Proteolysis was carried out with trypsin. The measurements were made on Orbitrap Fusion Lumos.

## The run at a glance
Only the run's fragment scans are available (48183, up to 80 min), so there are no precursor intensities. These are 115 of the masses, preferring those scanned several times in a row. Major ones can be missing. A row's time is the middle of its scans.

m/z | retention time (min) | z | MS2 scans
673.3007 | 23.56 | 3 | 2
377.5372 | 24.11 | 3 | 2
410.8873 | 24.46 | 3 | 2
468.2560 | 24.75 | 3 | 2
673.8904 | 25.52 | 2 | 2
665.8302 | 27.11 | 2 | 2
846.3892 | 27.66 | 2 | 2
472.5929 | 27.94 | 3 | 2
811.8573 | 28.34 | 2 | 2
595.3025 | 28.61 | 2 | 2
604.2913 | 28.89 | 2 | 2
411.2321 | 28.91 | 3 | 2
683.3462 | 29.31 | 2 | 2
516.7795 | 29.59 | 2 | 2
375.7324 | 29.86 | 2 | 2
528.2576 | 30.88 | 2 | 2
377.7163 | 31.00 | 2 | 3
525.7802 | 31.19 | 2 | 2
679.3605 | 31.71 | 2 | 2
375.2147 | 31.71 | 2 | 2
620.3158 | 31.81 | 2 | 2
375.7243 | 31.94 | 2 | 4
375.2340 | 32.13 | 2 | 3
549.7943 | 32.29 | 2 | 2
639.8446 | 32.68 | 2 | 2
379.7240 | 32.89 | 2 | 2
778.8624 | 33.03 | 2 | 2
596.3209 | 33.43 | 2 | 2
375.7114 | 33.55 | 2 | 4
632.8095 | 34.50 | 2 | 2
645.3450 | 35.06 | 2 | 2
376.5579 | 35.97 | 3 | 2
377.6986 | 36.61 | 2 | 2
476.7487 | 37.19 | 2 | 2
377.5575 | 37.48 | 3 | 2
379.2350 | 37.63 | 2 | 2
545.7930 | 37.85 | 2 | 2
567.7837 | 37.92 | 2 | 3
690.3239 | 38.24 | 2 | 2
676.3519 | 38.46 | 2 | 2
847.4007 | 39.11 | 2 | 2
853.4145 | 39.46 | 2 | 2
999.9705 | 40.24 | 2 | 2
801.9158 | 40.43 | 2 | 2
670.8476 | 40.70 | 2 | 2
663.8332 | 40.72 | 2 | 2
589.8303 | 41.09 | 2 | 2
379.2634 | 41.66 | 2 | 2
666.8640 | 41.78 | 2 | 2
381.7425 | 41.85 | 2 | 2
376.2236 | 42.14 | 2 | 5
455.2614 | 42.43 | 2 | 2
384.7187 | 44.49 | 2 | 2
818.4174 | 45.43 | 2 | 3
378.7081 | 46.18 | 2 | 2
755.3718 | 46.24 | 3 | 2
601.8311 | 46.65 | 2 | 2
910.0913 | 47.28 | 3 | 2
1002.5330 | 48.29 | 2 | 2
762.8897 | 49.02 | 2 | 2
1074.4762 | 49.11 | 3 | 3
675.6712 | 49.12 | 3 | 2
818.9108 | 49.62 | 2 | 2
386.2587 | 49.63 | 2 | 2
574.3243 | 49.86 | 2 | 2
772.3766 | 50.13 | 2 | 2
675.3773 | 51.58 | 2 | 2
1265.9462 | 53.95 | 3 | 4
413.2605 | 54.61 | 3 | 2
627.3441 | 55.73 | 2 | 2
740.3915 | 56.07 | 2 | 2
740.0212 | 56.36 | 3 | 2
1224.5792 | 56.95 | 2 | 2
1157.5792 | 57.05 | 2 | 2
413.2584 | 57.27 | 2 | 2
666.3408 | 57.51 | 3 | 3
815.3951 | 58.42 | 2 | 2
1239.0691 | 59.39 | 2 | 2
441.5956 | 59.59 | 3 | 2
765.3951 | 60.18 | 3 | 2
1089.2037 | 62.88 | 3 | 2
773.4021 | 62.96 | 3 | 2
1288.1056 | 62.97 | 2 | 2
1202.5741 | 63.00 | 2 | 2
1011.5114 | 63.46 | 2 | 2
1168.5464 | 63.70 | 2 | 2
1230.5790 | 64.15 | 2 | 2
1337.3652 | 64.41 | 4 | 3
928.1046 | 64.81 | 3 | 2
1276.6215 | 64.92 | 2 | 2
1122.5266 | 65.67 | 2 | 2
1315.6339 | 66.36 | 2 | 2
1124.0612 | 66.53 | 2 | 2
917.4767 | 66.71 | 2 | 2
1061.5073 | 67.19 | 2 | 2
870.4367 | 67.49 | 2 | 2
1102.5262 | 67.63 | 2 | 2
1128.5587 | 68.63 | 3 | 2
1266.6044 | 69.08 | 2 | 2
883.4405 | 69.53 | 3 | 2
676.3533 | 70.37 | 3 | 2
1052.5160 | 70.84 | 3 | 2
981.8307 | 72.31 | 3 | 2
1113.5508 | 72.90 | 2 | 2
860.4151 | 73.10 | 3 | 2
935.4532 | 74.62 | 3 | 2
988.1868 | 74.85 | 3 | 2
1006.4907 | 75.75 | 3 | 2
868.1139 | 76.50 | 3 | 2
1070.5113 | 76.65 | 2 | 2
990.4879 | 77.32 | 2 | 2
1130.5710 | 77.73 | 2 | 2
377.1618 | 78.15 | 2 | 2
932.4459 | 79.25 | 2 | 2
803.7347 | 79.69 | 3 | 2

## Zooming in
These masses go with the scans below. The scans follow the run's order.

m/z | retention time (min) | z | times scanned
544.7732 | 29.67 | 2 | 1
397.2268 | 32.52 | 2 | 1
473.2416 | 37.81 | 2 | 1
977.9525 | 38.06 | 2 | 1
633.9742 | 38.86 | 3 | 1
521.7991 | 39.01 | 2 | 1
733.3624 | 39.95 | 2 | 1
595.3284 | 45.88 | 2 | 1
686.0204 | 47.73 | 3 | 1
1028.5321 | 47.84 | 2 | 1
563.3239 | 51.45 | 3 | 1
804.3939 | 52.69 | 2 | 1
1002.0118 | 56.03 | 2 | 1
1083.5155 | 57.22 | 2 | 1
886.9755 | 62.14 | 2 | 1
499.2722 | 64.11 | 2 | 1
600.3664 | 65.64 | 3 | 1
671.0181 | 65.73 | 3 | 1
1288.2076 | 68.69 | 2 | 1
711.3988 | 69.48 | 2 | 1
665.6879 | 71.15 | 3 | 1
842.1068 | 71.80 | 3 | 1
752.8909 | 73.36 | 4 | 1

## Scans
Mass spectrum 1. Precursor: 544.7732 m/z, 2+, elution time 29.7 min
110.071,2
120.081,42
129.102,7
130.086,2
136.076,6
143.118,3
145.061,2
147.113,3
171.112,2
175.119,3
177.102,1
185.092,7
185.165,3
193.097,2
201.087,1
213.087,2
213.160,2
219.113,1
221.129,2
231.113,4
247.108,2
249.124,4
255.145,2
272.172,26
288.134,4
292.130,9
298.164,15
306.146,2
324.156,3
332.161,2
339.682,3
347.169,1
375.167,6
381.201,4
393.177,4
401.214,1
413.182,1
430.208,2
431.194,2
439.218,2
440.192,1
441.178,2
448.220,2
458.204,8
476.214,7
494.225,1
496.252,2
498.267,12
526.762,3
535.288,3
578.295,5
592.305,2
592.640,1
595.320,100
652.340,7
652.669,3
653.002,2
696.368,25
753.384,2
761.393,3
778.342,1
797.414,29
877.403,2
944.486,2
ID: SGFTTPPEPR
Probability: 0.99
Peak annotations:
110.071,2 [?]
120.081,42 [immonium F]
129.102,7 [?]
130.086,2 [?]
136.076,6 [?]
143.118,3 [?]
145.061,2 [b2]
147.113,3 [?]
171.112,2 [?]
175.119,3 [y1]
177.102,1 [?]
185.092,7 [?]
185.165,3 [?]
193.097,2 [?]
201.087,1 [?]
213.087,2 [?]
213.160,2 [?]
219.113,1 [?]
221.129,2 [internal-FT-CO]
231.113,4 [internal-FT-H2O]
247.108,2 [?]
249.124,4 [internal-FT]
255.145,2 [y2-NH3]
272.172,26 [y2]
288.134,4 [internal-GFT-H2O]
292.130,9 [b3]
298.164,15 [y5²⁺]
306.146,2 [internal-GFT]
324.156,3 [internal-PPE]
332.161,2 [?]
339.682,3 [y6-H2O²⁺]
347.169,1 [?]
375.167,6 [b4-H2O]
381.201,4 [?]
393.177,4 [b4]
401.214,1 [y3]
413.182,1 [?]
430.208,2 [?]
431.194,2 [?]
439.218,2 [?]
440.192,1 [?]
441.178,2 [?]
448.220,2 [?]
458.204,8 [?]
476.214,7 [b5-H2O]
494.225,1 [b5]
496.252,2 [?]
498.267,12 [y4]
526.762,3 [?]
535.288,3 [?]
578.295,5 [y5-NH3]
592.305,2 [?]
592.640,1 [?]
595.320,100 [y5]
652.340,7 [?]
652.669,3 [?]
653.002,2 [?]
696.368,25 [y6]
753.384,2 [?]
761.393,3 [?]
778.342,1 [?]
797.414,29 [y7]
877.403,2 [?]
944.486,2 [y8]

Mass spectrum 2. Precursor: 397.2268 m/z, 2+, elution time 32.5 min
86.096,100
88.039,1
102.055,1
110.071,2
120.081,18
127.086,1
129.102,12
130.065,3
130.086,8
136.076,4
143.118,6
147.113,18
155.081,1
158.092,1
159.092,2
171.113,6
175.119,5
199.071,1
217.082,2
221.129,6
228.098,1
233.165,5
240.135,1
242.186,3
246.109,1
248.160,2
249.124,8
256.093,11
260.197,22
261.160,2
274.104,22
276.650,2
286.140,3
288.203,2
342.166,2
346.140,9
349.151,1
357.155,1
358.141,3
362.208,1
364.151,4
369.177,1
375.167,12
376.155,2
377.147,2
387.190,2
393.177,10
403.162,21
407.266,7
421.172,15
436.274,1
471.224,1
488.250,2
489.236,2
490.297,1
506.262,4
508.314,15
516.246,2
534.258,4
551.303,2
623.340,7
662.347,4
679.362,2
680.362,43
ID: LGDTFIK
Probability: 0.90
Peak annotations:
86.096,100 [immonium L/I]
88.039,1 [immonium D]
102.055,1 [?]
110.071,2 [?]
120.081,18 [immonium F]
127.086,1 [?]
129.102,12 [y1-H2O]
130.065,3 [?]
130.086,8 [y1-NH3]
136.076,4 [?]
143.118,6 [a2]
147.113,18 [y1]
155.081,1 [?]
158.092,1 [?]
159.092,2 [?]
171.113,6 [b2]
175.119,5 [?]
199.071,1 [internal-DT-H2O]
217.082,2 [internal-DT]
221.129,6 [internal-TF-CO]
228.098,1 [?]
233.165,5 [internal-FI-CO]
240.135,1 [?]
242.186,3 [y2-H2O]
246.109,1 [?]
248.160,2 [?]
249.124,8 [internal-TF]
256.093,11 [internal-GDT-H2O]
260.197,22 [y2]
261.160,2 [internal-FI]
274.104,22 [internal-GDT]
276.650,2 [?]
286.140,3 [b3]
288.203,2 [?]
342.166,2 [?]
346.140,9 [internal-DTF-H2O]
349.151,1 [?]
357.155,1 [?]
358.141,3 [?]
362.208,1 [internal-TFI]
364.151,4 [internal-DTF]
369.177,1 [b4-H2O]
375.167,12 [?]
376.155,2 [?]
377.147,2 [?]
387.190,2 [b4]
393.177,10 [?]
403.162,21 [?]
407.266,7 [y3]
421.172,15 [internal-GDTF]
436.274,1 [?]
471.224,1 [?]
488.250,2 [?]
489.236,2 [?]
490.297,1 [?]
506.262,4 [a5]
508.314,15 [y4]
516.246,2 [b5-H2O]
534.258,4 [b5]
551.303,2 [?]
623.340,7 [y5]
662.347,4 [y6-H2O]
679.362,2 [?]
680.362,43 [y6]

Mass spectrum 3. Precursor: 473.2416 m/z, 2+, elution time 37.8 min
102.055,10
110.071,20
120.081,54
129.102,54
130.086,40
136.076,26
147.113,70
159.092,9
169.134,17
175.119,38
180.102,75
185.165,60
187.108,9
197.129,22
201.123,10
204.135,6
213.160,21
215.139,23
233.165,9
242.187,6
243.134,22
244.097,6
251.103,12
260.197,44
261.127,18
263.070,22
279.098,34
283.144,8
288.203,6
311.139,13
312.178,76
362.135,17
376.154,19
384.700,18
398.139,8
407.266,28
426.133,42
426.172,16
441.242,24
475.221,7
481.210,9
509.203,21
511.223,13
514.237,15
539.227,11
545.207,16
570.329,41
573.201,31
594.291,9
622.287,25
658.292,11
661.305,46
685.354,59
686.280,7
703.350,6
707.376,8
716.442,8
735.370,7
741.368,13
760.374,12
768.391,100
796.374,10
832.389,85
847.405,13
ID: IM(+15.99)DYFIK
Probability: 0.99
Peak annotations:
102.055,10 [?]
110.071,20 [?]
120.081,54 [immonium F]
129.102,54 [y1-H2O]
130.086,40 [y1-NH3]
136.076,26 [immonium Y]
147.113,70 [y1]
159.092,9 [?]
169.134,17 [?]
175.119,38 [?]
180.102,75 [?]
185.165,60 [?]
187.108,9 [?]
197.129,22 [b2-CH4SO]
201.123,10 [?]
204.135,6 [?]
213.160,21 [?]
215.139,23 [?]
233.165,9 [?]
242.187,6 [y2-H2O]
243.134,22 [?]
244.097,6 [?]
251.103,12 [?]
260.197,44 [y2]
261.127,18 [b2]
263.070,22 [?]
279.098,34 [?]
283.144,8 [?]
288.203,6 [?]
311.139,13 [?]
312.178,76 [?]
362.135,17 [?]
376.154,19 [b3]
384.700,18 [?]
398.139,8 [?]
407.266,28 [y3]
426.133,42 [internal-M(+15.99)DY]
426.172,16 [?]
441.242,24 [p-CH4SO²⁺]
475.221,7 [b4-CH4SO]
481.210,9 [?]
509.203,21 [?]
511.223,13 [?]
514.237,15 [?]
539.227,11 [?]
545.207,16 [?]
570.329,41 [y4]
573.201,31 [internal-M(+15.99)DYF]
594.291,9 [?]
622.287,25 [b5-CH4SO]
658.292,11 [a5]
661.305,46 [?]
685.354,59 [y5]
686.280,7 [b5]
703.350,6 [?]
707.376,8 [?]
716.442,8 [?]
735.370,7 [b6-CH4SO]
741.368,13 [?]
760.374,12 [?]
768.391,100 [y6-CH4SO]
796.374,10 [?]
832.389,85 [y6]
847.405,13 [?]

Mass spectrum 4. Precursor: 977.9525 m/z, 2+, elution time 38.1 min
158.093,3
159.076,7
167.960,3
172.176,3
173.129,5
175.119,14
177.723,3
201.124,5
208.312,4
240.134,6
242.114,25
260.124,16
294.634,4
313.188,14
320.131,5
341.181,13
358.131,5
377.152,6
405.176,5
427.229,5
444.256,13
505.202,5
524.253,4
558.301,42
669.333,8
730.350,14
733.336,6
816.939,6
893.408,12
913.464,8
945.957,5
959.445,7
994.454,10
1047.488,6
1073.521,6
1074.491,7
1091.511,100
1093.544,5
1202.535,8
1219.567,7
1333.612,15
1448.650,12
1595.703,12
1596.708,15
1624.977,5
ID: TGTVFDNQPTYGDNPTAR picked at isotope +1
Probability: 0.90
Peak annotations:
158.093,3 [y1-NH3]
159.076,7 [b2]
167.960,3 [?]
172.176,3 [?]
173.129,5 [internal-TV-CO]
175.119,14 [y1]
177.723,3 [?]
201.124,5 [internal-TV]
208.312,4 [?]
240.134,6 [?]
242.114,25 [b3-H2O]
260.124,16 [b3]
294.634,4 [?]
313.188,14 [?]
320.131,5 [?]
341.181,13 [b4-H2O]
358.131,5 [?]
377.152,6 [?]
405.176,5 [?]
427.229,5 [y4-NH3]
444.256,13 [y4]
505.202,5 [internal-FDNQ]
524.253,4 [?]
558.301,42 [y5]
669.333,8 [?]
730.350,14 [y7]
733.336,6 [?]
816.939,6 [?]
893.408,12 [y8]
913.464,8 [?]
945.957,5 [?]
959.445,7 [?]
994.454,10 [y9]
1047.488,6 [?]
1073.521,6 [?]
1074.491,7 [y10-NH3]
1091.511,100 [y10]
1093.544,5 [?]
1202.535,8 [y11-NH3]
1219.567,7 [y11]
1333.612,15 [y12]
1448.650,12 [y13]
1595.703,12 [y14]
1596.708,15 [y14 isotope]
1624.977,5 [?]

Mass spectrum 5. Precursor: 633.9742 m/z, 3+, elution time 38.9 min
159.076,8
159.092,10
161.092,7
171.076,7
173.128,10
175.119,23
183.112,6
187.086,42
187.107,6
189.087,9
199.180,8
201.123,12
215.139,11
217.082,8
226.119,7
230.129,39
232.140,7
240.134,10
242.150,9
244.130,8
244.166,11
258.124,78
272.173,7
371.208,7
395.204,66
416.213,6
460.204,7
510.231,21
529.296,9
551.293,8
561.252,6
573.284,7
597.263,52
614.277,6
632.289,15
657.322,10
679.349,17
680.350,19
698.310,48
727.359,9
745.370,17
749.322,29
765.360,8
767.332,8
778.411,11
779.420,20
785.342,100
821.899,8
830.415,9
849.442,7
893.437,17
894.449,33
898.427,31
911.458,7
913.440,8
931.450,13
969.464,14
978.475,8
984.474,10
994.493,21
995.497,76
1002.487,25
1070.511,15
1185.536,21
ID: AWISEKDTALSTSDYGR
Probability: 0.99
Peak annotations:
159.076,8 [?]
159.092,10 [immonium W]
161.092,7 [internal-ST-CO]
171.076,7 [internal-ST-H2O]
173.128,10 [internal-IS-CO]
175.119,23 [y1]
183.112,6 [internal-IS-H2O]
187.086,42 [?]
187.107,6 [?]
189.087,9 [internal-ST]
199.180,8 [?]
201.123,12 [internal-IS]
215.139,11 [?]
217.082,8 [internal-SE]
226.119,7 [?]
230.129,39 [a2]
232.140,7 [y2]
240.134,10 [?]
242.150,9 [?]
244.130,8 [internal-KD]
244.166,11 [?]
258.124,78 [b2]
272.173,7 [?]
371.208,7 [b3]
395.204,66 [y3]
416.213,6 [internal-KDTA]
460.204,7 [internal-SEKD]
510.231,21 [y4]
529.296,9 [?]
551.293,8 [?]
561.252,6 [?]
573.284,7 [?]
597.263,52 [y5]
614.277,6 [?]
632.289,15 [?]
657.322,10 [y12²⁺]
679.349,17 [?]
680.350,19 [?]
698.310,48 [y6]
727.359,9 [?]
745.370,17 [?]
749.322,29 [?]
765.360,8 [y14²⁺]
767.332,8 [y7-H2O]
778.411,11 [?]
779.420,20 [?]
785.342,100 [y7]
821.899,8 [y15²⁺]
830.415,9 [?]
849.442,7 [?]
893.437,17 [?]
894.449,33 [?]
898.427,31 [y8]
911.458,7 [?]
913.440,8 [b8-H2O]
931.450,13 [b8]
969.464,14 [y9]
978.475,8 [?]
984.474,10 [b9-H2O]
994.493,21 [?]
995.497,76 [?]
1002.487,25 [b9]
1070.511,15 [y10]
1185.536,21 [y11]

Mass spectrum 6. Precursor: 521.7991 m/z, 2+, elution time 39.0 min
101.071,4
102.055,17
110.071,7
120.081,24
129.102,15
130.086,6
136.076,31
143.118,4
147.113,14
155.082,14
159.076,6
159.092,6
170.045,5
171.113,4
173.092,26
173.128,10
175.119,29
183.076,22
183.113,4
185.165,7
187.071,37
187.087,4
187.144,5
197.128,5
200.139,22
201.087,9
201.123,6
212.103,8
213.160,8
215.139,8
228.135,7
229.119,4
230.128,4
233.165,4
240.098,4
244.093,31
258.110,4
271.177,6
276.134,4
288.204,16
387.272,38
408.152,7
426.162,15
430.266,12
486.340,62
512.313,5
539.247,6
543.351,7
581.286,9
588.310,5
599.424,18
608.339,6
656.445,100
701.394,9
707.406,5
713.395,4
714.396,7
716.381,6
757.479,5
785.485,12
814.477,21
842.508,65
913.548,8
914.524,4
ID: EAGEGLVVLR
Probability: 0.99
Peak annotations:
101.071,4 [?]
102.055,17 [a1]
110.071,7 [?]
120.081,24 [?]
129.102,15 [?]
130.086,6 [?]
136.076,31 [?]
143.118,4 [internal-GL-CO]
147.113,14 [?]
155.082,14 [?]
159.076,6 [internal-GE-CO]
159.092,6 [?]
170.045,5 [?]
171.113,4 [internal-GL]
173.092,26 [a2]
173.128,10 [?]
175.119,29 [y1]
183.076,22 [b2-H2O]
183.113,4 [?]
185.165,7 [internal-LV-CO]
187.071,37 [internal-GE]
187.087,4 [?]
187.144,5 [?]
197.128,5 [?]
200.139,22 [?]
201.087,9 [b2]
201.123,6 [?]
212.103,8 [?]
213.160,8 [internal-LV]
215.139,8 [?]
228.135,7 [?]
229.119,4 [?]
230.128,4 [?]
233.165,4 [?]
240.098,4 [b3-H2O]
244.093,31 [internal-GEG]
258.110,4 [b3]
271.177,6 [y2-NH3]
276.134,4 [?]
288.204,16 [y2]
387.272,38 [y3]
408.152,7 [?]
426.162,15 [b5-H2O]
430.266,12 [?]
486.340,62 [y4]
512.313,5 [?]
539.247,6 [b6-H2O]
543.351,7 [?]
581.286,9 [?]
588.310,5 [?]
599.424,18 [y5]
608.339,6 [?]
656.445,100 [y6]
701.394,9 [?]
707.406,5 [?]
713.395,4 [?]
714.396,7 [?]
716.381,6 [?]
757.479,5 [?]
785.485,12 [y7]
814.477,21 [?]
842.508,65 [y8]
913.548,8 [y9]
914.524,4 [?]

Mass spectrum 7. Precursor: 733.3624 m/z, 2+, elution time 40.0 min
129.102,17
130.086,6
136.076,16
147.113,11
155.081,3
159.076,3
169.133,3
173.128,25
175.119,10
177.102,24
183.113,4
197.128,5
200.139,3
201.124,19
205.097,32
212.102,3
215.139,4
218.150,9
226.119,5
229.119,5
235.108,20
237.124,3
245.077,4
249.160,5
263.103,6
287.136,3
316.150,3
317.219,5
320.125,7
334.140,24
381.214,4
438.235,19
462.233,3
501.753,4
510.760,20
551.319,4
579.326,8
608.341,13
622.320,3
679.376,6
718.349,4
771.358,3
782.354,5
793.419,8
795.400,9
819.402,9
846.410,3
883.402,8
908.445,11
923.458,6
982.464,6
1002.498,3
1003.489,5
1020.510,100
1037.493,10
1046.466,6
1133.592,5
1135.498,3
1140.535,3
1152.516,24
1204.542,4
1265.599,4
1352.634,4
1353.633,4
ID: LSIN(+0.98)EDNAGIGYAK
Probability: 0.99
Peak annotations:
129.102,17 [y1-H2O]
130.086,6 [y1-NH3]
136.076,16 [immonium Y]
147.113,11 [y1]
155.081,3 [?]
159.076,3 [?]
169.133,3 [?]
173.128,25 [a2]
175.119,10 [?]
177.102,24 [?]
183.113,4 [b2-H2O]
197.128,5 [?]
200.139,3 [y2-H2O]
201.124,19 [b2]
205.097,32 [?]
212.102,3 [?]
215.139,4 [?]
218.150,9 [y2]
226.119,5 [?]
229.119,5 [?]
235.108,20 [?]
237.124,3 [?]
245.077,4 [?]
249.160,5 [?]
263.103,6 [?]
287.136,3 [?]
316.150,3 [internal-SIN(+0.98)]
317.219,5 [?]
320.125,7 [?]
334.140,24 [?]
381.214,4 [y3]
438.235,19 [y4]
462.233,3 [?]
501.753,4 [?]
510.760,20 [?]
551.319,4 [y5]
579.326,8 [?]
608.341,13 [y6]
622.320,3 [?]
679.376,6 [y7]
718.349,4 [?]
771.358,3 [?]
782.354,5 [?]
793.419,8 [y8]
795.400,9 [?]
819.402,9 [?]
846.410,3 [?]
883.402,8 [?]
908.445,11 [y9]
923.458,6 [?]
982.464,6 [?]
1002.498,3 [?]
1003.489,5 [?]
1020.510,100 [?]
1037.493,10 [y10]
1046.466,6 [?]
1133.592,5 [?]
1135.498,3 [y11-NH3]
1140.535,3 [?]
1152.516,24 [y11]
1204.542,4 [?]
1265.599,4 [y12]
1352.634,4 [y13]
1353.633,4 [y13 isotope]

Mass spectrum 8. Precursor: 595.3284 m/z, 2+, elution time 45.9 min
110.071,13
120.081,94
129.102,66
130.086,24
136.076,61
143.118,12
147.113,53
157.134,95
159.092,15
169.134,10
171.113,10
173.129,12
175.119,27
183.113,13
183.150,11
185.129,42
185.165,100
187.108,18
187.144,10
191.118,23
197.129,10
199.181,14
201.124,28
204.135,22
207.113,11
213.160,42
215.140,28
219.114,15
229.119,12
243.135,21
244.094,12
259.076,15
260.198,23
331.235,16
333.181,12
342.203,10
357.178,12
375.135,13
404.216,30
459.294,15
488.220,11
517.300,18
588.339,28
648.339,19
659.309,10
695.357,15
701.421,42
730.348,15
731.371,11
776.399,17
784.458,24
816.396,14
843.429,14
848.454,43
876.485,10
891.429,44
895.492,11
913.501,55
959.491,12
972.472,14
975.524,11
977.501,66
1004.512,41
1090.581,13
ID: VLEM(+15.99)LEQALK
Probability: 0.99
Peak annotations:
110.071,13 [?]
120.081,94 [?]
129.102,66 [y1-H2O]
130.086,24 [y1-NH3]
136.076,61 [?]
143.118,12 [?]
147.113,53 [y1]
157.134,95 [?]
159.092,15 [?]
169.134,10 [?]
171.113,10 [?]
173.129,12 [?]
175.119,27 [?]
183.113,13 [?]
183.150,11 [?]
185.129,42 [?]
185.165,100 [a2]
187.108,18 [?]
187.144,10 [?]
191.118,23 [?]
197.129,10 [?]
199.181,14 [?]
201.124,28 [?]
204.135,22 [?]
207.113,11 [?]
213.160,42 [b2]
215.140,28 [?]
219.114,15 [?]
229.119,12 [?]
243.135,21 [?]
244.094,12 [?]
259.076,15 [?]
260.198,23 [y2]
331.235,16 [y3]
333.181,12 [?]
342.203,10 [b3]
357.178,12 [?]
375.135,13 [?]
404.216,30 [?]
459.294,15 [y4]
488.220,11 [?]
517.300,18 [?]
588.339,28 [y5]
648.339,19 [?]
659.309,10 [?]
695.357,15 [?]
701.421,42 [y6]
730.348,15 [?]
731.371,11 [b6]
776.399,17 [?]
784.458,24 [y7-CH4SO]
816.396,14 [?]
843.429,14 [?]
848.454,43 [y7]
876.485,10 [?]
891.429,44 [?]
895.492,11 [?]
913.501,55 [y8-CH4SO]
959.491,12 [y8-H2O]
972.472,14 [?]
975.524,11 [?]
977.501,66 [y8]
1004.512,41 [?]
1090.581,13 [y9]

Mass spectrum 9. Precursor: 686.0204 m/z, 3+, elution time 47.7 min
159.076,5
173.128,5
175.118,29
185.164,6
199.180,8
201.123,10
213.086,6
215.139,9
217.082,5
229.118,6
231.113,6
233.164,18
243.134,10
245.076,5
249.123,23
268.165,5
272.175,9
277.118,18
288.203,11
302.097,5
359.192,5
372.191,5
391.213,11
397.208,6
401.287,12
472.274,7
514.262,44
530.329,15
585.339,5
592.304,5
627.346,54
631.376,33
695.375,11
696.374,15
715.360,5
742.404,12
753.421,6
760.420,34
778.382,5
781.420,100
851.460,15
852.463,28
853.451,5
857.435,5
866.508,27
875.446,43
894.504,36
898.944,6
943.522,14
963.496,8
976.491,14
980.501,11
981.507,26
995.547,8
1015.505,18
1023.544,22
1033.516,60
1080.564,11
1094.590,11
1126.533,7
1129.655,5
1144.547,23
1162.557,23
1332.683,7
ID: IREDLPGLEGTDETELIR
Probability: 0.90
Peak annotations:
159.076,5 [internal-GT]
173.128,5 [?]
175.118,29 [y1]
185.164,6 [?]
199.180,8 [?]
201.123,10 [internal-DL-CO]
213.086,6 [?]
215.139,9 [internal-LE-CO]
217.082,5 [internal-TD]
229.118,6 [internal-DL]
231.113,6 [?]
233.164,18 [?]
243.134,10 [internal-LE]
245.076,5 [internal-ED]
249.123,23 [b4-NH3²⁺]
268.165,5 [internal-LPG]
272.175,9 [?]
277.118,18 [?]
288.203,11 [y2]
302.097,5 [?]
359.192,5 [?]
372.191,5 [?]
391.213,11 [b7²⁺]
397.208,6 [internal-PGLE]
401.287,12 [y3]
472.274,7 [?]
514.262,44 [b4]
530.329,15 [y4]
585.339,5 [?]
592.304,5 [?]
627.346,54 [b5]
631.376,33 [y5]
695.375,11 [?]
696.374,15 [?]
715.360,5 [y13²⁺]
742.404,12 [y6-H2O]
753.421,6 [a7]
760.420,34 [y6]
778.382,5 [?]
781.420,100 [b7]
851.460,15 [?]
852.463,28 [?]
853.451,5 [?]
857.435,5 [y7-H2O]
866.508,27 [a8]
875.446,43 [y7]
894.504,36 [b8]
898.944,6 [?]
943.522,14 [?]
963.496,8 [?]
976.491,14 [y8]
980.501,11 [?]
981.507,26 [?]
995.547,8 [a9]
1015.505,18 [y9-H2O]
1023.544,22 [b9]
1033.516,60 [y9]
1080.564,11 [b10]
1094.590,11 [?]
1126.533,7 [?]
1129.655,5 [?]
1144.547,23 [y10-H2O]
1162.557,23 [y10]
1332.683,7 [?]

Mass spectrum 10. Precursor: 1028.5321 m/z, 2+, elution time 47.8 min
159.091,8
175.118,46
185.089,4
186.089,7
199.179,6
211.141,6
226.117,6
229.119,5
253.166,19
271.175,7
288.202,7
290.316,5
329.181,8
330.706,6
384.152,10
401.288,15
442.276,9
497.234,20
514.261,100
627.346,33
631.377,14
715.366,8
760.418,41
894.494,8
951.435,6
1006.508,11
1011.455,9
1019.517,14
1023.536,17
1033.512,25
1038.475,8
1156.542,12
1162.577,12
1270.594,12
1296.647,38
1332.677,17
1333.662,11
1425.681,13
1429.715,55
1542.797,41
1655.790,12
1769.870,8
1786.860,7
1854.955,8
Same neutral mass as scan 9, at another charge and at about the same time. Recurring here: that scan's b9, y1, y2, y3, y5, y6, y9 and y13²⁺.
ID: IREDLPGLEGTDETELIR
Probability: 0.99
Peak annotations:
159.091,8 [?]
175.118,46 [y1]
185.089,4 [?]
186.089,7 [?]
199.179,6 [?]
211.141,6 [?]
226.117,6 [?]
229.119,5 [internal-DL]
253.166,19 [b2-NH3]
271.175,7 [y2-NH3]
288.202,7 [y2]
290.316,5 [?]
329.181,8 [?]
330.706,6 [?]
384.152,10 [?]
401.288,15 [y3]
442.276,9 [?]
497.234,20 [b4-NH3]
514.261,100 [b4]
627.346,33 [b5]
631.377,14 [y5]
715.366,8 [y13²⁺]
760.418,41 [y6]
894.494,8 [b8]
951.435,6 [?]
1006.508,11 [b9-NH3]
1011.455,9 [?]
1019.517,14 [p-H2O²⁺]
1023.536,17 [b9]
1033.512,25 [y9]
1038.475,8 [?]
1156.542,12 [?]
1162.577,12 [?]
1270.594,12 [?]
1296.647,38 [b12]
1332.677,17 [y12]
1333.662,11 [?]
1425.681,13 [b13]
1429.715,55 [y13]
1542.797,41 [y14]
1655.790,12 [b15]
1769.870,8 [?]
1786.860,7 [y16]
1854.955,8 [?]

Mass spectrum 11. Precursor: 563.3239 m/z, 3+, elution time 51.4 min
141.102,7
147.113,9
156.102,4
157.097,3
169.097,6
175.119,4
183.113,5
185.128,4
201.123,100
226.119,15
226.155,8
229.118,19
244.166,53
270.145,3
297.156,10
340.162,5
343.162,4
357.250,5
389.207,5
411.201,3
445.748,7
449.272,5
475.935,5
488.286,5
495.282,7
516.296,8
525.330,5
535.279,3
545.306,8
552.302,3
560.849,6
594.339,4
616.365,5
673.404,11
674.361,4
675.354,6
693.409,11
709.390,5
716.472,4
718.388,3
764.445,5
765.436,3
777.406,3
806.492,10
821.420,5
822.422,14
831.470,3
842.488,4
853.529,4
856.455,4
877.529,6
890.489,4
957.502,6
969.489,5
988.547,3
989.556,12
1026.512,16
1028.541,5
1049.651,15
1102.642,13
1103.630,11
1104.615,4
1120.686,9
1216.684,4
ID: DINPQAPVHFLVIPK
Probability: 0.99
Peak annotations:
141.102,7 [internal-AP-CO]
147.113,9 [y1]
156.102,4 [?]
157.097,3 [?]
169.097,6 [internal-AP]
175.119,4 [?]
183.113,5 [?]
185.128,4 [?]
201.123,100 [a2]
226.119,15 [internal-PQ]
226.155,8 [y2-H2O]
229.118,19 [b2]
244.166,53 [y2]
270.145,3 [?]
297.156,10 [internal-PQA]
340.162,5 [internal-NPQ]
343.162,4 [b3]
357.250,5 [y3]
389.207,5 [?]
411.201,3 [internal-NPQA]
445.748,7 [?]
449.272,5 [y12³⁺]
475.935,5 [?]
488.286,5 [?]
495.282,7 [?]
516.296,8 [?]
525.330,5 [y9²⁺]
535.279,3 [?]
545.306,8 [?]
552.302,3 [?]
560.849,6 [y10²⁺]
594.339,4 [internal-PVHFL]
616.365,5 [y11-NH3²⁺]
673.404,11 [y12²⁺]
674.361,4 [?]
675.354,6 [?]
693.409,11 [internal-PVHFLV]
709.390,5 [?]
716.472,4 [y6]
718.388,3 [?]
764.445,5 [?]
765.436,3 [?]
777.406,3 [?]
806.492,10 [?]
821.420,5 [?]
822.422,14 [?]
831.470,3 [?]
842.488,4 [?]
853.529,4 [y7]
856.455,4 [?]
877.529,6 [?]
890.489,4 [?]
957.502,6 [?]
969.489,5 [?]
988.547,3 [?]
989.556,12 [?]
1026.512,16 [?]
1028.541,5 [?]
1049.651,15 [y9]
1102.642,13 [?]
1103.630,11 [?]
1104.615,4 [?]
1120.686,9 [y10]
1216.684,4 [?]

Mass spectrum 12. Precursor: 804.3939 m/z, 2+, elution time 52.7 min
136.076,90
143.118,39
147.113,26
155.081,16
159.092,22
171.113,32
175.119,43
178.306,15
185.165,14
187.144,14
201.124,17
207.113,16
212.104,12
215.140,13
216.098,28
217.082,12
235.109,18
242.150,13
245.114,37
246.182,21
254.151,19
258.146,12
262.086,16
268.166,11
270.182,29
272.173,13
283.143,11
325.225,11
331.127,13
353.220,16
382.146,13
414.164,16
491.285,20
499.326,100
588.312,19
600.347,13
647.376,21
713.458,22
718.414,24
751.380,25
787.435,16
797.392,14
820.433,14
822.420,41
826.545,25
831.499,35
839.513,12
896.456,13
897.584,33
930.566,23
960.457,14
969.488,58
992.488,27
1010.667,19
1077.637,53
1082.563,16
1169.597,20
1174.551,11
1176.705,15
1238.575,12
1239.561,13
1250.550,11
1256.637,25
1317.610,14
ID: GIVVDYYFEM(+15.99)VQK picked at isotope +1
Probability: 0.40
Peak annotations:
136.076,90 [immonium Y]
143.118,39 [a2]
147.113,26 [y1]
155.081,16 [?]
159.092,22 [?]
171.113,32 [b2]
175.119,43 [?]
178.306,15 [?]
185.165,14 [?]
187.144,14 [?]
201.124,17 [?]
207.113,16 [?]
212.104,12 [?]
215.140,13 [?]
216.098,28 [?]
217.082,12 [?]
235.109,18 [?]
242.150,13 [?]
245.114,37 [?]
246.182,21 [?]
254.151,19 [?]
258.146,12 [y2-NH3]
262.086,16 [?]
268.166,11 [?]
270.182,29 [b3]
272.173,13 [?]
283.143,11 [?]
325.225,11 [?]
331.127,13 [?]
353.220,16 [?]
382.146,13 [?]
414.164,16 [?]
491.285,20 [?]
499.326,100 [?]
588.312,19 [?]
600.347,13 [?]
647.376,21 [?]
713.458,22 [?]
718.414,24 [?]
751.380,25 [?]
787.435,16 [?]
797.392,14 [y6]
820.433,14 [?]
822.420,41 [?]
826.545,25 [?]
831.499,35 [?]
839.513,12 [?]
896.456,13 [y7-CH4SO]
897.584,33 [?]
930.566,23 [?]
960.457,14 [y7]
969.488,58 [?]
992.488,27 [?]
1010.667,19 [?]
1077.637,53 [?]
1082.563,16 [?]
1169.597,20 [?]
1174.551,11 [y9-CH4SO]
1176.705,15 [?]
1238.575,12 [?]
1239.561,13 [?]
1250.550,11 [?]
1256.637,25 [?]
1317.610,14 [?]

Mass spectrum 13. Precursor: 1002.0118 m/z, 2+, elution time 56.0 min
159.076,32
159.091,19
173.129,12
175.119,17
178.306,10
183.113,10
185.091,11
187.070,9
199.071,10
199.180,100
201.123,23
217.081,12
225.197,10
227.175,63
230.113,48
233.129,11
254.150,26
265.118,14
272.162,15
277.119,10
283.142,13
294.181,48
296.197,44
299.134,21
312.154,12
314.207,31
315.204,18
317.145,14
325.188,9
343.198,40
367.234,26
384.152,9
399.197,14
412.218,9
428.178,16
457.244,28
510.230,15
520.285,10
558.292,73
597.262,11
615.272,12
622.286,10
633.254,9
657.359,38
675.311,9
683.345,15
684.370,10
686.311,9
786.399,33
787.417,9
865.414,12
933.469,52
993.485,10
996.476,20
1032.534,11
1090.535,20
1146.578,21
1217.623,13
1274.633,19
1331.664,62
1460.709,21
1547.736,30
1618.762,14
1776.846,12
ID: IISAASEGGANVFEVTYFK
Probability: 0.99
Peak annotations:
159.076,32 [internal-SA]
159.091,19 [?]
173.129,12 [internal-IS-CO]
175.119,17 [?]
178.306,10 [?]
183.113,10 [internal-IS-H2O]
185.091,11 [?]
187.070,9 [internal-EG]
199.071,10 [internal-SE-H2O]
199.180,100 [a2]
201.123,23 [internal-IS]
217.081,12 [internal-SE]
225.197,10 [?]
227.175,63 [b2]
230.113,48 [internal-SAA]
233.129,11 [?]
254.150,26 [internal-ISA-H2O]
265.118,14 [internal-TY]
272.162,15 [internal-ISA]
277.119,10 [internal-FE]
283.142,13 [?]
294.181,48 [y2]
296.197,44 [b3-H2O]
299.134,21 [?]
312.154,12 [?]
314.207,31 [b3]
315.204,18 [?]
317.145,14 [internal-SAAS]
325.188,9 [?]
343.198,40 [internal-ISAA]
367.234,26 [b4-H2O]
384.152,9 [?]
399.197,14 [?]
412.218,9 [?]
428.178,16 [?]
457.244,28 [y3]
510.230,15 [?]
520.285,10 [?]
558.292,73 [y4]
597.262,11 [?]
615.272,12 [?]
622.286,10 [?]
633.254,9 [?]
657.359,38 [y5]
675.311,9 [?]
683.345,15 [?]
684.370,10 [?]
686.311,9 [?]
786.399,33 [b9]
787.417,9 [?]
865.414,12 [?]
933.469,52 [y7]
993.485,10 [p-NH3²⁺]
996.476,20 [?]
1032.534,11 [y8]
1090.535,20 [?]
1146.578,21 [y9]
1217.623,13 [b13]
1274.633,19 [y11]
1331.664,62 [y12]
1460.709,21 [y13]
1547.736,30 [y14]
1618.762,14 [y15]
1776.846,12 [y17]

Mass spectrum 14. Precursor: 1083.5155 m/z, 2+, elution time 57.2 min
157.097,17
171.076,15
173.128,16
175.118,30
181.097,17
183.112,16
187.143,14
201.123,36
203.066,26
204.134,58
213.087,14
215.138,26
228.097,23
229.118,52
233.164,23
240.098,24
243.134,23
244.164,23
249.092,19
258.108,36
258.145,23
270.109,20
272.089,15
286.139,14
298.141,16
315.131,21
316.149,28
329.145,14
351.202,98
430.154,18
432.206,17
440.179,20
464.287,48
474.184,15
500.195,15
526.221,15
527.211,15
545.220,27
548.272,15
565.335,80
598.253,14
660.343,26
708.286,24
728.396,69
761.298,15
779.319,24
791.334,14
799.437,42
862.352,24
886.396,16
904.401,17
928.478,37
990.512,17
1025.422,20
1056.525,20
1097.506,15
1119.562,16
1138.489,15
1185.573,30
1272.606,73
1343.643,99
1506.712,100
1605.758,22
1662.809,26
ID: LDSSTGVYASEQEAYTLFGK
Probability: 0.99
Peak annotations:
157.097,17 [internal-GV]
171.076,15 [?]
173.128,16 [?]
175.118,30 [?]
181.097,17 [?]
183.112,16 [?]
187.143,14 [internal-TL-CO]
201.123,36 [a2]
203.066,26 [internal-DS]
204.134,58 [y2]
213.087,14 [?]
215.138,26 [internal-TL]
228.097,23 [?]
229.118,52 [b2]
233.164,23 [?]
240.098,24 [internal-EQ-H2O]
243.134,23 [?]
244.164,23 [?]
249.092,19 [?]
258.108,36 [internal-EQ]
258.145,23 [internal-TGV]
270.109,20 [?]
272.089,15 [?]
286.139,14 [?]
298.141,16 [b3-H2O]
315.131,21 [?]
316.149,28 [b3]
329.145,14 [internal-QEA]
351.202,98 [y3]
430.154,18 [?]
432.206,17 [?]
440.179,20 [?]
464.287,48 [y4]
474.184,15 [internal-SEQE]
500.195,15 [?]
526.221,15 [?]
527.211,15 [?]
545.220,27 [?]
548.272,15 [?]
565.335,80 [y5]
598.253,14 [?]
660.343,26 [?]
708.286,24 [?]
728.396,69 [y6]
761.298,15 [?]
779.319,24 [?]
791.334,14 [?]
799.437,42 [y7]
862.352,24 [?]
886.396,16 [?]
904.401,17 [?]
928.478,37 [y8]
990.512,17 [?]
1025.422,20 [?]
1056.525,20 [y9]
1097.506,15 [?]
1119.562,16 [?]
1138.489,15 [?]
1185.573,30 [y10]
1272.606,73 [y11]
1343.643,99 [y12]
1506.712,100 [y13]
1605.758,22 [y14]
1662.809,26 [y15]

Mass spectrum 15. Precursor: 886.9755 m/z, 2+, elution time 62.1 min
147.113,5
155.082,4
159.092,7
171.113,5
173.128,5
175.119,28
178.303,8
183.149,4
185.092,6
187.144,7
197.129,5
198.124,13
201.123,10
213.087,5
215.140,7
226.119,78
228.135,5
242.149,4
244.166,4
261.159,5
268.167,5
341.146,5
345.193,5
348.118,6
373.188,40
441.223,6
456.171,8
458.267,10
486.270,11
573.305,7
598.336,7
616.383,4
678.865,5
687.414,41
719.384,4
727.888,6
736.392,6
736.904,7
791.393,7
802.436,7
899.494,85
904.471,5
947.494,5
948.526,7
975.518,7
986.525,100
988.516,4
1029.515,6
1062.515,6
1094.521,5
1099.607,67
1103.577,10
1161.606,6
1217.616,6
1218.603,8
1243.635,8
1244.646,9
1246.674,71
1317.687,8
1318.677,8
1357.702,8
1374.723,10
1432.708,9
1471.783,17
ID: LGMPQFLSPDAQSLLR
Probability: 0.99
Peak annotations:
147.113,5 [?]
155.082,4 [?]
159.092,7 [?]
171.113,5 [b2]
173.128,5 [internal-LS-CO]
175.119,28 [y1]
178.303,8 [?]
183.149,4 [?]
185.092,6 [internal-SP]
187.144,7 [?]
197.129,5 [?]
198.124,13 [internal-PQ-CO]
201.123,10 [internal-LS]
213.087,5 [internal-PD]
215.140,7 [?]
226.119,78 [internal-PQ]
228.135,5 [?]
242.149,4 [?]
244.166,4 [?]
261.159,5 [internal-FL]
268.167,5 [?]
341.146,5 [?]
345.193,5 [?]
348.118,6 [?]
373.188,40 [internal-PQF]
441.223,6 [?]
456.171,8 [?]
458.267,10 [?]
486.270,11 [internal-PQFL]
573.305,7 [internal-PQFLS]
598.336,7 [?]
616.383,4 [y5]
678.865,5 [y12-H2O²⁺]
687.414,41 [y6]
719.384,4 [?]
727.888,6 [y13-NH3²⁺]
736.392,6 [y13²⁺]
736.904,7 [?]
791.393,7 [?]
802.436,7 [y7]
899.494,85 [y8]
904.471,5 [?]
947.494,5 [?]
948.526,7 [?]
975.518,7 [?]
986.525,100 [y9]
988.516,4 [?]
1029.515,6 [?]
1062.515,6 [?]
1094.521,5 [?]
1099.607,67 [y10]
1103.577,10 [?]
1161.606,6 [?]
1217.616,6 [?]
1218.603,8 [?]
1243.635,8 [?]
1244.646,9 [?]
1246.674,71 [y11]
1317.687,8 [?]
1318.677,8 [?]
1357.702,8 [y12-NH3]
1374.723,10 [y12]
1432.708,9 [?]
1471.783,17 [y13]

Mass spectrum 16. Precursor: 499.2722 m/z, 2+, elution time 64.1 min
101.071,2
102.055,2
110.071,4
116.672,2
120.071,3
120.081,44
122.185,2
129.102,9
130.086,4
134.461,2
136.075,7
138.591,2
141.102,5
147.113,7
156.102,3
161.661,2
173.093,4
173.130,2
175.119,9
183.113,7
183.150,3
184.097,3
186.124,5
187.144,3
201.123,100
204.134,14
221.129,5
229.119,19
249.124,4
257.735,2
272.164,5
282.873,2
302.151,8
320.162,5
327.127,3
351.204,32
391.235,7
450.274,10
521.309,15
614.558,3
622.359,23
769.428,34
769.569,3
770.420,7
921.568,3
ID: DLFTAVFGK
Probability: 0.99
Peak annotations:
101.071,2 [?]
102.055,2 [?]
110.071,4 [?]
116.672,2 [?]
120.071,3 [?]
120.081,44 [immonium F]
122.185,2 [?]
129.102,9 [y1-H2O]
130.086,4 [y1-NH3]
134.461,2 [?]
136.075,7 [?]
138.591,2 [?]
141.102,5 [?]
147.113,7 [y1]
156.102,3 [?]
161.661,2 [?]
173.093,4 [internal-TA]
173.130,2 [?]
175.119,9 [?]
183.113,7 [?]
183.150,3 [?]
184.097,3 [?]
186.124,5 [y2-H2O]
187.144,3 [?]
201.123,100 [a2]
204.134,14 [y2]
221.129,5 [internal-FT-CO]
229.119,19 [b2]
249.124,4 [internal-FT]
257.735,2 [?]
272.164,5 [?]
282.873,2 [?]
302.151,8 [internal-FTA-H2O]
320.162,5 [internal-FTA]
327.127,3 [?]
351.204,32 [y3]
391.235,7 [?]
450.274,10 [y4]
521.309,15 [y5]
614.558,3 [?]
622.359,23 [y6]
769.428,34 [y7]
769.569,3 [?]
770.420,7 [?]
921.568,3 [?]

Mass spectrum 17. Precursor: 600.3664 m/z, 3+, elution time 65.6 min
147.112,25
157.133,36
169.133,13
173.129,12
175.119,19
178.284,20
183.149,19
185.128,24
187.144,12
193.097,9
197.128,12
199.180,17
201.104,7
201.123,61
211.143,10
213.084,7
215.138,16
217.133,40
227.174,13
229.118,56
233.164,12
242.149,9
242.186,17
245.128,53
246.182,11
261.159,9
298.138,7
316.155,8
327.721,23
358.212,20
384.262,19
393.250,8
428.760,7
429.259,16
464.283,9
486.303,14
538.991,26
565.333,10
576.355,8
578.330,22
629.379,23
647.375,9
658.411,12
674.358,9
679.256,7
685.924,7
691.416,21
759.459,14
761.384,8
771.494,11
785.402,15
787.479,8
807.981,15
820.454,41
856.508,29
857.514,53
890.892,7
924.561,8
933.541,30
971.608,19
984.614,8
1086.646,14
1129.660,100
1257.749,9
ID: IAPFLKPVLELNAFVK
Probability: 0.99
Peak annotations:
147.112,25 [y1]
157.133,36 [a2]
169.133,13 [?]
173.129,12 [?]
175.119,19 [?]
178.284,20 [?]
183.149,19 [?]
185.128,24 [b2]
187.144,12 [?]
193.097,9 [?]
197.128,12 [y3²⁺]
199.180,17 [?]
201.104,7 [?]
201.123,61 [?]
211.143,10 [?]
213.084,7 [?]
215.138,16 [?]
217.133,40 [?]
227.174,13 [?]
229.118,56 [?]
233.164,12 [?]
242.149,9 [?]
242.186,17 [?]
245.128,53 [?]
246.182,11 [y2]
261.159,9 [?]
298.138,7 [?]
316.155,8 [?]
327.721,23 [?]
358.212,20 [internal-PFL]
384.262,19 [?]
393.250,8 [y3]
428.760,7 [?]
429.259,16 [?]
464.283,9 [y4]
486.303,14 [internal-PFLK]
538.991,26 [y14³⁺]
565.333,10 [y10²⁺]
576.355,8 [?]
578.330,22 [y5]
629.379,23 [y11²⁺]
647.375,9 [?]
658.411,12 [?]
674.358,9 [?]
679.256,7 [?]
685.924,7 [y12²⁺]
691.416,21 [y6]
759.459,14 [y13²⁺]
761.384,8 [?]
771.494,11 [?]
785.402,15 [?]
787.479,8 [?]
807.981,15 [y14²⁺]
820.454,41 [y7]
856.508,29 [?]
857.514,53 [?]
890.892,7 [?]
924.561,8 [?]
933.541,30 [y8]
971.608,19 [?]
984.614,8 [?]
1086.646,14 [?]
1129.660,100 [y10]
1257.749,9 [y11]

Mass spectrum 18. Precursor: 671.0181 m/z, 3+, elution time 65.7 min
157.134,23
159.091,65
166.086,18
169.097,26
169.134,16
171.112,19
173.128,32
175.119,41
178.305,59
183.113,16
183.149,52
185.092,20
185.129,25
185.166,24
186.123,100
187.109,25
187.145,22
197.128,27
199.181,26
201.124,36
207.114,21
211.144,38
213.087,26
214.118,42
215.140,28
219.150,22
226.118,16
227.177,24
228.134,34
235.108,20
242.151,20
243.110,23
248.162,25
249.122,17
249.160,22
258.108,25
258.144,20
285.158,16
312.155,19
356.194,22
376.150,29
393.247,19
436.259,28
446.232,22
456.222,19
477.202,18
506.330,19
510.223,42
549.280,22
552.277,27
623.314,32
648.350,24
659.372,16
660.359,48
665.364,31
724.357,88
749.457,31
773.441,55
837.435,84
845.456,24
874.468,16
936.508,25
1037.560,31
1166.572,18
ID: NVGNAILYETVLTIM(+15.99)DTK
Probability: 0.99
Peak annotations:
157.134,23 [?]
159.091,65 [?]
166.086,18 [?]
169.097,26 [?]
169.134,16 [?]
171.112,19 [?]
173.128,32 [?]
175.119,41 [?]
178.305,59 [?]
183.113,16 [?]
183.149,52 [?]
185.092,20 [?]
185.129,25 [?]
185.166,24 [?]
186.123,100 [a2]
187.109,25 [?]
187.145,22 [?]
197.128,27 [?]
199.181,26 [?]
201.124,36 [?]
207.114,21 [?]
211.144,38 [?]
213.087,26 [?]
214.118,42 [b2]
215.140,28 [?]
219.150,22 [?]
226.118,16 [?]
227.177,24 [?]
228.134,34 [?]
235.108,20 [?]
242.151,20 [?]
243.110,23 [internal-GNA]
248.162,25 [y2]
249.122,17 [?]
249.160,22 [?]
258.108,25 [?]
258.144,20 [?]
285.158,16 [?]
312.155,19 [y5²⁺]
356.194,22 [internal-GNAI]
376.150,29 [?]
393.247,19 [?]
436.259,28 [?]
446.232,22 [?]
456.222,19 [b5]
477.202,18 [internal-TIM(+15.99)D]
506.330,19 [?]
510.223,42 [y4]
549.280,22 [?]
552.277,27 [b6-NH3]
623.314,32 [y5]
648.350,24 [?]
659.372,16 [?]
660.359,48 [y6-CH4SO]
665.364,31 [b7-NH3]
724.357,88 [y6]
749.457,31 [?]
773.441,55 [y7-CH4SO]
837.435,84 [y7]
845.456,24 [b8]
874.468,16 [?]
936.508,25 [y8]
1037.560,31 [y9]
1166.572,18 [?]

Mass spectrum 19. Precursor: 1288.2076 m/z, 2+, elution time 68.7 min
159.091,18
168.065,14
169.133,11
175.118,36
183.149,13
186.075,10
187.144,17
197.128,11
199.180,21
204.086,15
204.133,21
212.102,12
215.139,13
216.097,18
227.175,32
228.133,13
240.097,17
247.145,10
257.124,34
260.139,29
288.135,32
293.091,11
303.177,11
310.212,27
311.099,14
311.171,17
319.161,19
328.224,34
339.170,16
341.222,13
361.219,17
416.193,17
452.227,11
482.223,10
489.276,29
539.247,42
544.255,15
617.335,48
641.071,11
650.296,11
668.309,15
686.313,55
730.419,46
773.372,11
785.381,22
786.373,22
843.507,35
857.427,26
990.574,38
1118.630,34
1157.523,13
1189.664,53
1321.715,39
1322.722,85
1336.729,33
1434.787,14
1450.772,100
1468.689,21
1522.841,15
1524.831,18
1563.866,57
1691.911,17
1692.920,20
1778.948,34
ID: IITIGGNQSQINFAQFLLQQSVR
Probability: 0.99
Peak annotations:
159.091,18 [?]
168.065,14 [?]
169.133,11 [?]
175.118,36 [y1]
183.149,13 [?]
186.075,10 [?]
187.144,17 [internal-IT-CO]
197.128,11 [internal-IT-H2O]
199.180,21 [a2]
204.086,15 [?]
204.133,21 [?]
212.102,12 [?]
215.139,13 [internal-IT]
216.097,18 [internal-QS]
227.175,32 [b2]
228.133,13 [internal-IN]
240.097,17 [?]
247.145,10 [?]
257.124,34 [internal-QQ]
260.139,29 [?]
288.135,32 [?]
293.091,11 [?]
303.177,11 [?]
310.212,27 [b3-H2O]
311.099,14 [?]
311.171,17 [?]
319.161,19 [?]
328.224,34 [b3]
339.170,16 [?]
341.222,13 [?]
361.219,17 [y3]
416.193,17 [?]
452.227,11 [?]
482.223,10 [?]
489.276,29 [y4]
539.247,42 [?]
544.255,15 [?]
617.335,48 [y5]
641.071,11 [?]
650.296,11 [?]
668.309,15 [?]
686.313,55 [?]
730.419,46 [y6]
773.372,11 [?]
785.381,22 [?]
786.373,22 [?]
843.507,35 [y7]
857.427,26 [?]
990.574,38 [y8]
1118.630,34 [y9]
1157.523,13 [?]
1189.664,53 [y10]
1321.715,39 [?]
1322.722,85 [?]
1336.729,33 [y11]
1434.787,14 [?]
1450.772,100 [y12]
1468.689,21 [?]
1522.841,15 [?]
1524.831,18 [?]
1563.866,57 [y13]
1691.911,17 [y14]
1692.920,20 [y14 isotope]
1778.948,34 [y15]

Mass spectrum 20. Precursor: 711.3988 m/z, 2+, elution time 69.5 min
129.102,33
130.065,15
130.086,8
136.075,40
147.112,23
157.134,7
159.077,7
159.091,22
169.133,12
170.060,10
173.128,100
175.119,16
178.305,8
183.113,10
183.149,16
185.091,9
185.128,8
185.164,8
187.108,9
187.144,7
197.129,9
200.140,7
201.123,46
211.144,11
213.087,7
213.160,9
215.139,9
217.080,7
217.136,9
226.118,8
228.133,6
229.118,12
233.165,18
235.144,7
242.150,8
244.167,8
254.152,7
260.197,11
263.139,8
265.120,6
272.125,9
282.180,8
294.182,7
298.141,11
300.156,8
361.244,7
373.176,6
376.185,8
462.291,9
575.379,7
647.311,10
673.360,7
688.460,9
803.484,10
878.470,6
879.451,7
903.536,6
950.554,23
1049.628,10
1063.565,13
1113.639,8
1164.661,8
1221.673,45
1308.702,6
ID: TVGDVFDLLTTLK
Probability: 0.99
Peak annotations:
129.102,33 [y1-H2O]
130.065,15 [?]
130.086,8 [y1-NH3]
136.075,40 [?]
147.112,23 [y1]
157.134,7 [?]
159.077,7 [?]
159.091,22 [?]
169.133,12 [?]
170.060,10 [?]
173.128,100 [a2]
175.119,16 [?]
178.305,8 [?]
183.113,10 [b2-H2O]
183.149,16 [?]
185.091,9 [?]
185.128,8 [?]
185.164,8 [?]
187.108,9 [?]
187.144,7 [?]
197.129,9 [?]
200.140,7 [?]
201.123,46 [b2]
211.144,11 [?]
213.087,7 [?]
213.160,9 [?]
215.139,9 [?]
217.080,7 [?]
217.136,9 [?]
226.118,8 [?]
228.133,6 [?]
229.118,12 [?]
233.165,18 [?]
235.144,7 [?]
242.150,8 [?]
244.167,8 [?]
254.152,7 [?]
260.197,11 [y2]
263.139,8 [?]
265.120,6 [?]
272.125,9 [internal-VGD]
282.180,8 [?]
294.182,7 [?]
298.141,11 [?]
300.156,8 [?]
361.244,7 [y3]
373.176,6 [b4]
376.185,8 [internal-FDL]
462.291,9 [y4]
575.379,7 [y5]
647.311,10 [?]
673.360,7 [?]
688.460,9 [y6]
803.484,10 [y7]
878.470,6 [?]
879.451,7 [?]
903.536,6 [?]
950.554,23 [y8]
1049.628,10 [y9]
1063.565,13 [?]
1113.639,8 [?]
1164.661,8 [y10]
1221.673,45 [y11]
1308.702,6 [?]

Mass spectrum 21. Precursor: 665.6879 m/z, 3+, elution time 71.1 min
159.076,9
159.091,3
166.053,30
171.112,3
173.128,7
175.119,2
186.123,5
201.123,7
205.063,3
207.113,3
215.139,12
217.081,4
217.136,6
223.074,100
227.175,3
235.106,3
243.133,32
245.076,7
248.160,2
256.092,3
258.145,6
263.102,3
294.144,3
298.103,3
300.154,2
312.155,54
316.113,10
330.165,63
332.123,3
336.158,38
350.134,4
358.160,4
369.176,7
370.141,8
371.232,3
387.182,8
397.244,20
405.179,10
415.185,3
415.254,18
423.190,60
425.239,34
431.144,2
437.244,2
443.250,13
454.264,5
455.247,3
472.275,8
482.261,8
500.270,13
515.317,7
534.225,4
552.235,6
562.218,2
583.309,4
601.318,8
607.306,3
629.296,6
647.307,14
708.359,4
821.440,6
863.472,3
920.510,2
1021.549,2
Against scan 18, this peptide measures about 15.99 Da lighter. The peaks in common include scan 18's y2. Moved by the same mass: that scan's y6 to 708.359, y7 to 821.440, y8 to 920.510, y9 to 1021.549.
ID: NVGNAILYETVLTIMDTK
Probability: 0.90
Peak annotations:
159.076,9 [?]
159.091,3 [?]
166.053,30 [?]
171.112,3 [?]
173.128,7 [?]
175.119,2 [?]
186.123,5 [a2]
201.123,7 [?]
205.063,3 [?]
207.113,3 [?]
215.139,12 [?]
217.081,4 [?]
217.136,6 [?]
223.074,100 [?]
227.175,3 [?]
235.106,3 [?]
243.133,32 [?]
245.076,7 [?]
248.160,2 [y2]
256.092,3 [?]
258.145,6 [?]
263.102,3 [?]
294.144,3 [?]
298.103,3 [?]
300.154,2 [?]
312.155,54 [?]
316.113,10 [?]
330.165,63 [?]
332.123,3 [?]
336.158,38 [?]
350.134,4 [?]
358.160,4 [?]
369.176,7 [?]
370.141,8 [?]
371.232,3 [?]
387.182,8 [?]
397.244,20 [?]
405.179,10 [?]
415.185,3 [?]
415.254,18 [?]
423.190,60 [?]
425.239,34 [?]
431.144,2 [?]
437.244,2 [?]
443.250,13 [?]
454.264,5 [?]
455.247,3 [?]
472.275,8 [?]
482.261,8 [?]
500.270,13 [?]
515.317,7 [?]
534.225,4 [?]
552.235,6 [?]
562.218,2 [?]
583.309,4 [?]
601.318,8 [?]
607.306,3 [y5]
629.296,6 [?]
647.307,14 [?]
708.359,4 [y6]
821.440,6 [y7]
863.472,3 [?]
920.510,2 [y8]
1021.549,2 [y9]

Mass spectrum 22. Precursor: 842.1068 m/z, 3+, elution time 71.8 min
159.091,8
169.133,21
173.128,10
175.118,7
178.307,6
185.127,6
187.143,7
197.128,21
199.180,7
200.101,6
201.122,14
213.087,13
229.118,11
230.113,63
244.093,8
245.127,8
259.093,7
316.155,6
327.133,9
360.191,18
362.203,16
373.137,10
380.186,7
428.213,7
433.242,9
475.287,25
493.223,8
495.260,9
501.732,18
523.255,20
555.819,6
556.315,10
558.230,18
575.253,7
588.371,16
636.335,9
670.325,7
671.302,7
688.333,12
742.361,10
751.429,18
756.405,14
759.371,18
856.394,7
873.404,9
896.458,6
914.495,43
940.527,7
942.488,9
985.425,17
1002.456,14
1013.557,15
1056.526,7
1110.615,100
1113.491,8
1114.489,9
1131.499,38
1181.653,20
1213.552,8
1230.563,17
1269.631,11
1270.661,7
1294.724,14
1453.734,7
ID: no peptide assigned

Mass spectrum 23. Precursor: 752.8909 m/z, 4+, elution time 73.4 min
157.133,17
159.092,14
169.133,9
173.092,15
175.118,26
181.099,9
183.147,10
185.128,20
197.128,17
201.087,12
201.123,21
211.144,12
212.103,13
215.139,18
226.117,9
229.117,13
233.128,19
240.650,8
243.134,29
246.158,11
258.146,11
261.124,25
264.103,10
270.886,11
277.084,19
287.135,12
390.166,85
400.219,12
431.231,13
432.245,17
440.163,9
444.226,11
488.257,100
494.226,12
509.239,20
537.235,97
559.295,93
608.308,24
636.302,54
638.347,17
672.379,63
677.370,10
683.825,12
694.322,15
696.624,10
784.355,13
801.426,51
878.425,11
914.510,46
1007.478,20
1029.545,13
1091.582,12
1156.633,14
ID: IASGAPVYQAAVM(+15.99)EYLTAEILELAGNAAR
Probability: 0.90
Peak annotations:
157.133,17 [a2]
159.092,14 [?]
169.133,9 [?]
173.092,15 [?]
175.118,26 [y1]
181.099,9 [?]
183.147,10 [?]
185.128,20 [b2]
197.128,17 [?]
201.087,12 [?]
201.123,21 [?]
211.144,12 [?]
212.103,13 [?]
215.139,18 [?]
226.117,9 [internal-GAP]
229.117,13 [?]
233.128,19 [?]
240.650,8 [?]
243.134,29 [?]
246.158,11 [y2]
258.146,11 [?]
261.124,25 [?]
264.103,10 [?]
270.886,11 [?]
277.084,19 [?]
287.135,12 [internal-ASGA]
390.166,85 [?]
400.219,12 [b5]
431.231,13 [y4]
432.245,17 [?]
440.163,9 [?]
444.226,11 [?]
488.257,100 [y5]
494.226,12 [?]
509.239,20 [?]
537.235,97 [?]
559.295,93 [y6]
608.308,24 [?]
636.302,54 [?]
638.347,17 [?]
672.379,63 [y7]
677.370,10 [?]
683.825,12 [?]
694.322,15 [?]
696.624,10 [?]
784.355,13 [?]
801.426,51 [y8]
878.425,11 [?]
914.510,46 [y9]
1007.478,20 [?]
1029.545,13 [b11]
1091.582,12 [?]
1156.633,14 [y11]

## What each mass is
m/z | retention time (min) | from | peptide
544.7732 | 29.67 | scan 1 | SGFTTPPEPR
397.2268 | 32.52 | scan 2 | LGDTFIK
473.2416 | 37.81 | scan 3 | IM(+15.99)DYFIK
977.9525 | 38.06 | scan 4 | TGTVFDNQPTYGDNPTAR picked at isotope +1
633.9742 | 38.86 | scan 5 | AWISEKDTALSTSDYGR
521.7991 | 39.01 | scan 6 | EAGEGLVVLR
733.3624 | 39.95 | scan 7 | LSIN(+0.98)EDNAGIGYAK
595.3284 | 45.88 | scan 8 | VLEM(+15.99)LEQALK
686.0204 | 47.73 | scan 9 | IREDLPGLEGTDETELIR
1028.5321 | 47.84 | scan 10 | IREDLPGLEGTDETELIR
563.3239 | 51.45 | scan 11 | DINPQAPVHFLVIPK
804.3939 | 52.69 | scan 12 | GIVVDYYFEM(+15.99)VQK picked at isotope +1 (only a guess)
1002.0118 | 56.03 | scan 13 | IISAASEGGANVFEVTYFK
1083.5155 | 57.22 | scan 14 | LDSSTGVYASEQEAYTLFGK
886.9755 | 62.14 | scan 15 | LGMPQFLSPDAQSLLR
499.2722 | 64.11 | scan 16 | DLFTAVFGK
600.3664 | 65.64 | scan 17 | IAPFLKPVLELNAFVK
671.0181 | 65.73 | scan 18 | NVGNAILYETVLTIM(+15.99)DTK
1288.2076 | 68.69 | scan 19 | IITIGGNQSQINFAQFLLQQSVR
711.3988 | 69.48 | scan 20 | TVGDVFDLLTTLK
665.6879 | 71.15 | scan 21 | NVGNAILYETVLTIMDTK
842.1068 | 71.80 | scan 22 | unknown
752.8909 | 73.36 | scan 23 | IASGAPVYQAAVM(+15.99)EYLTAEILELAGNAAR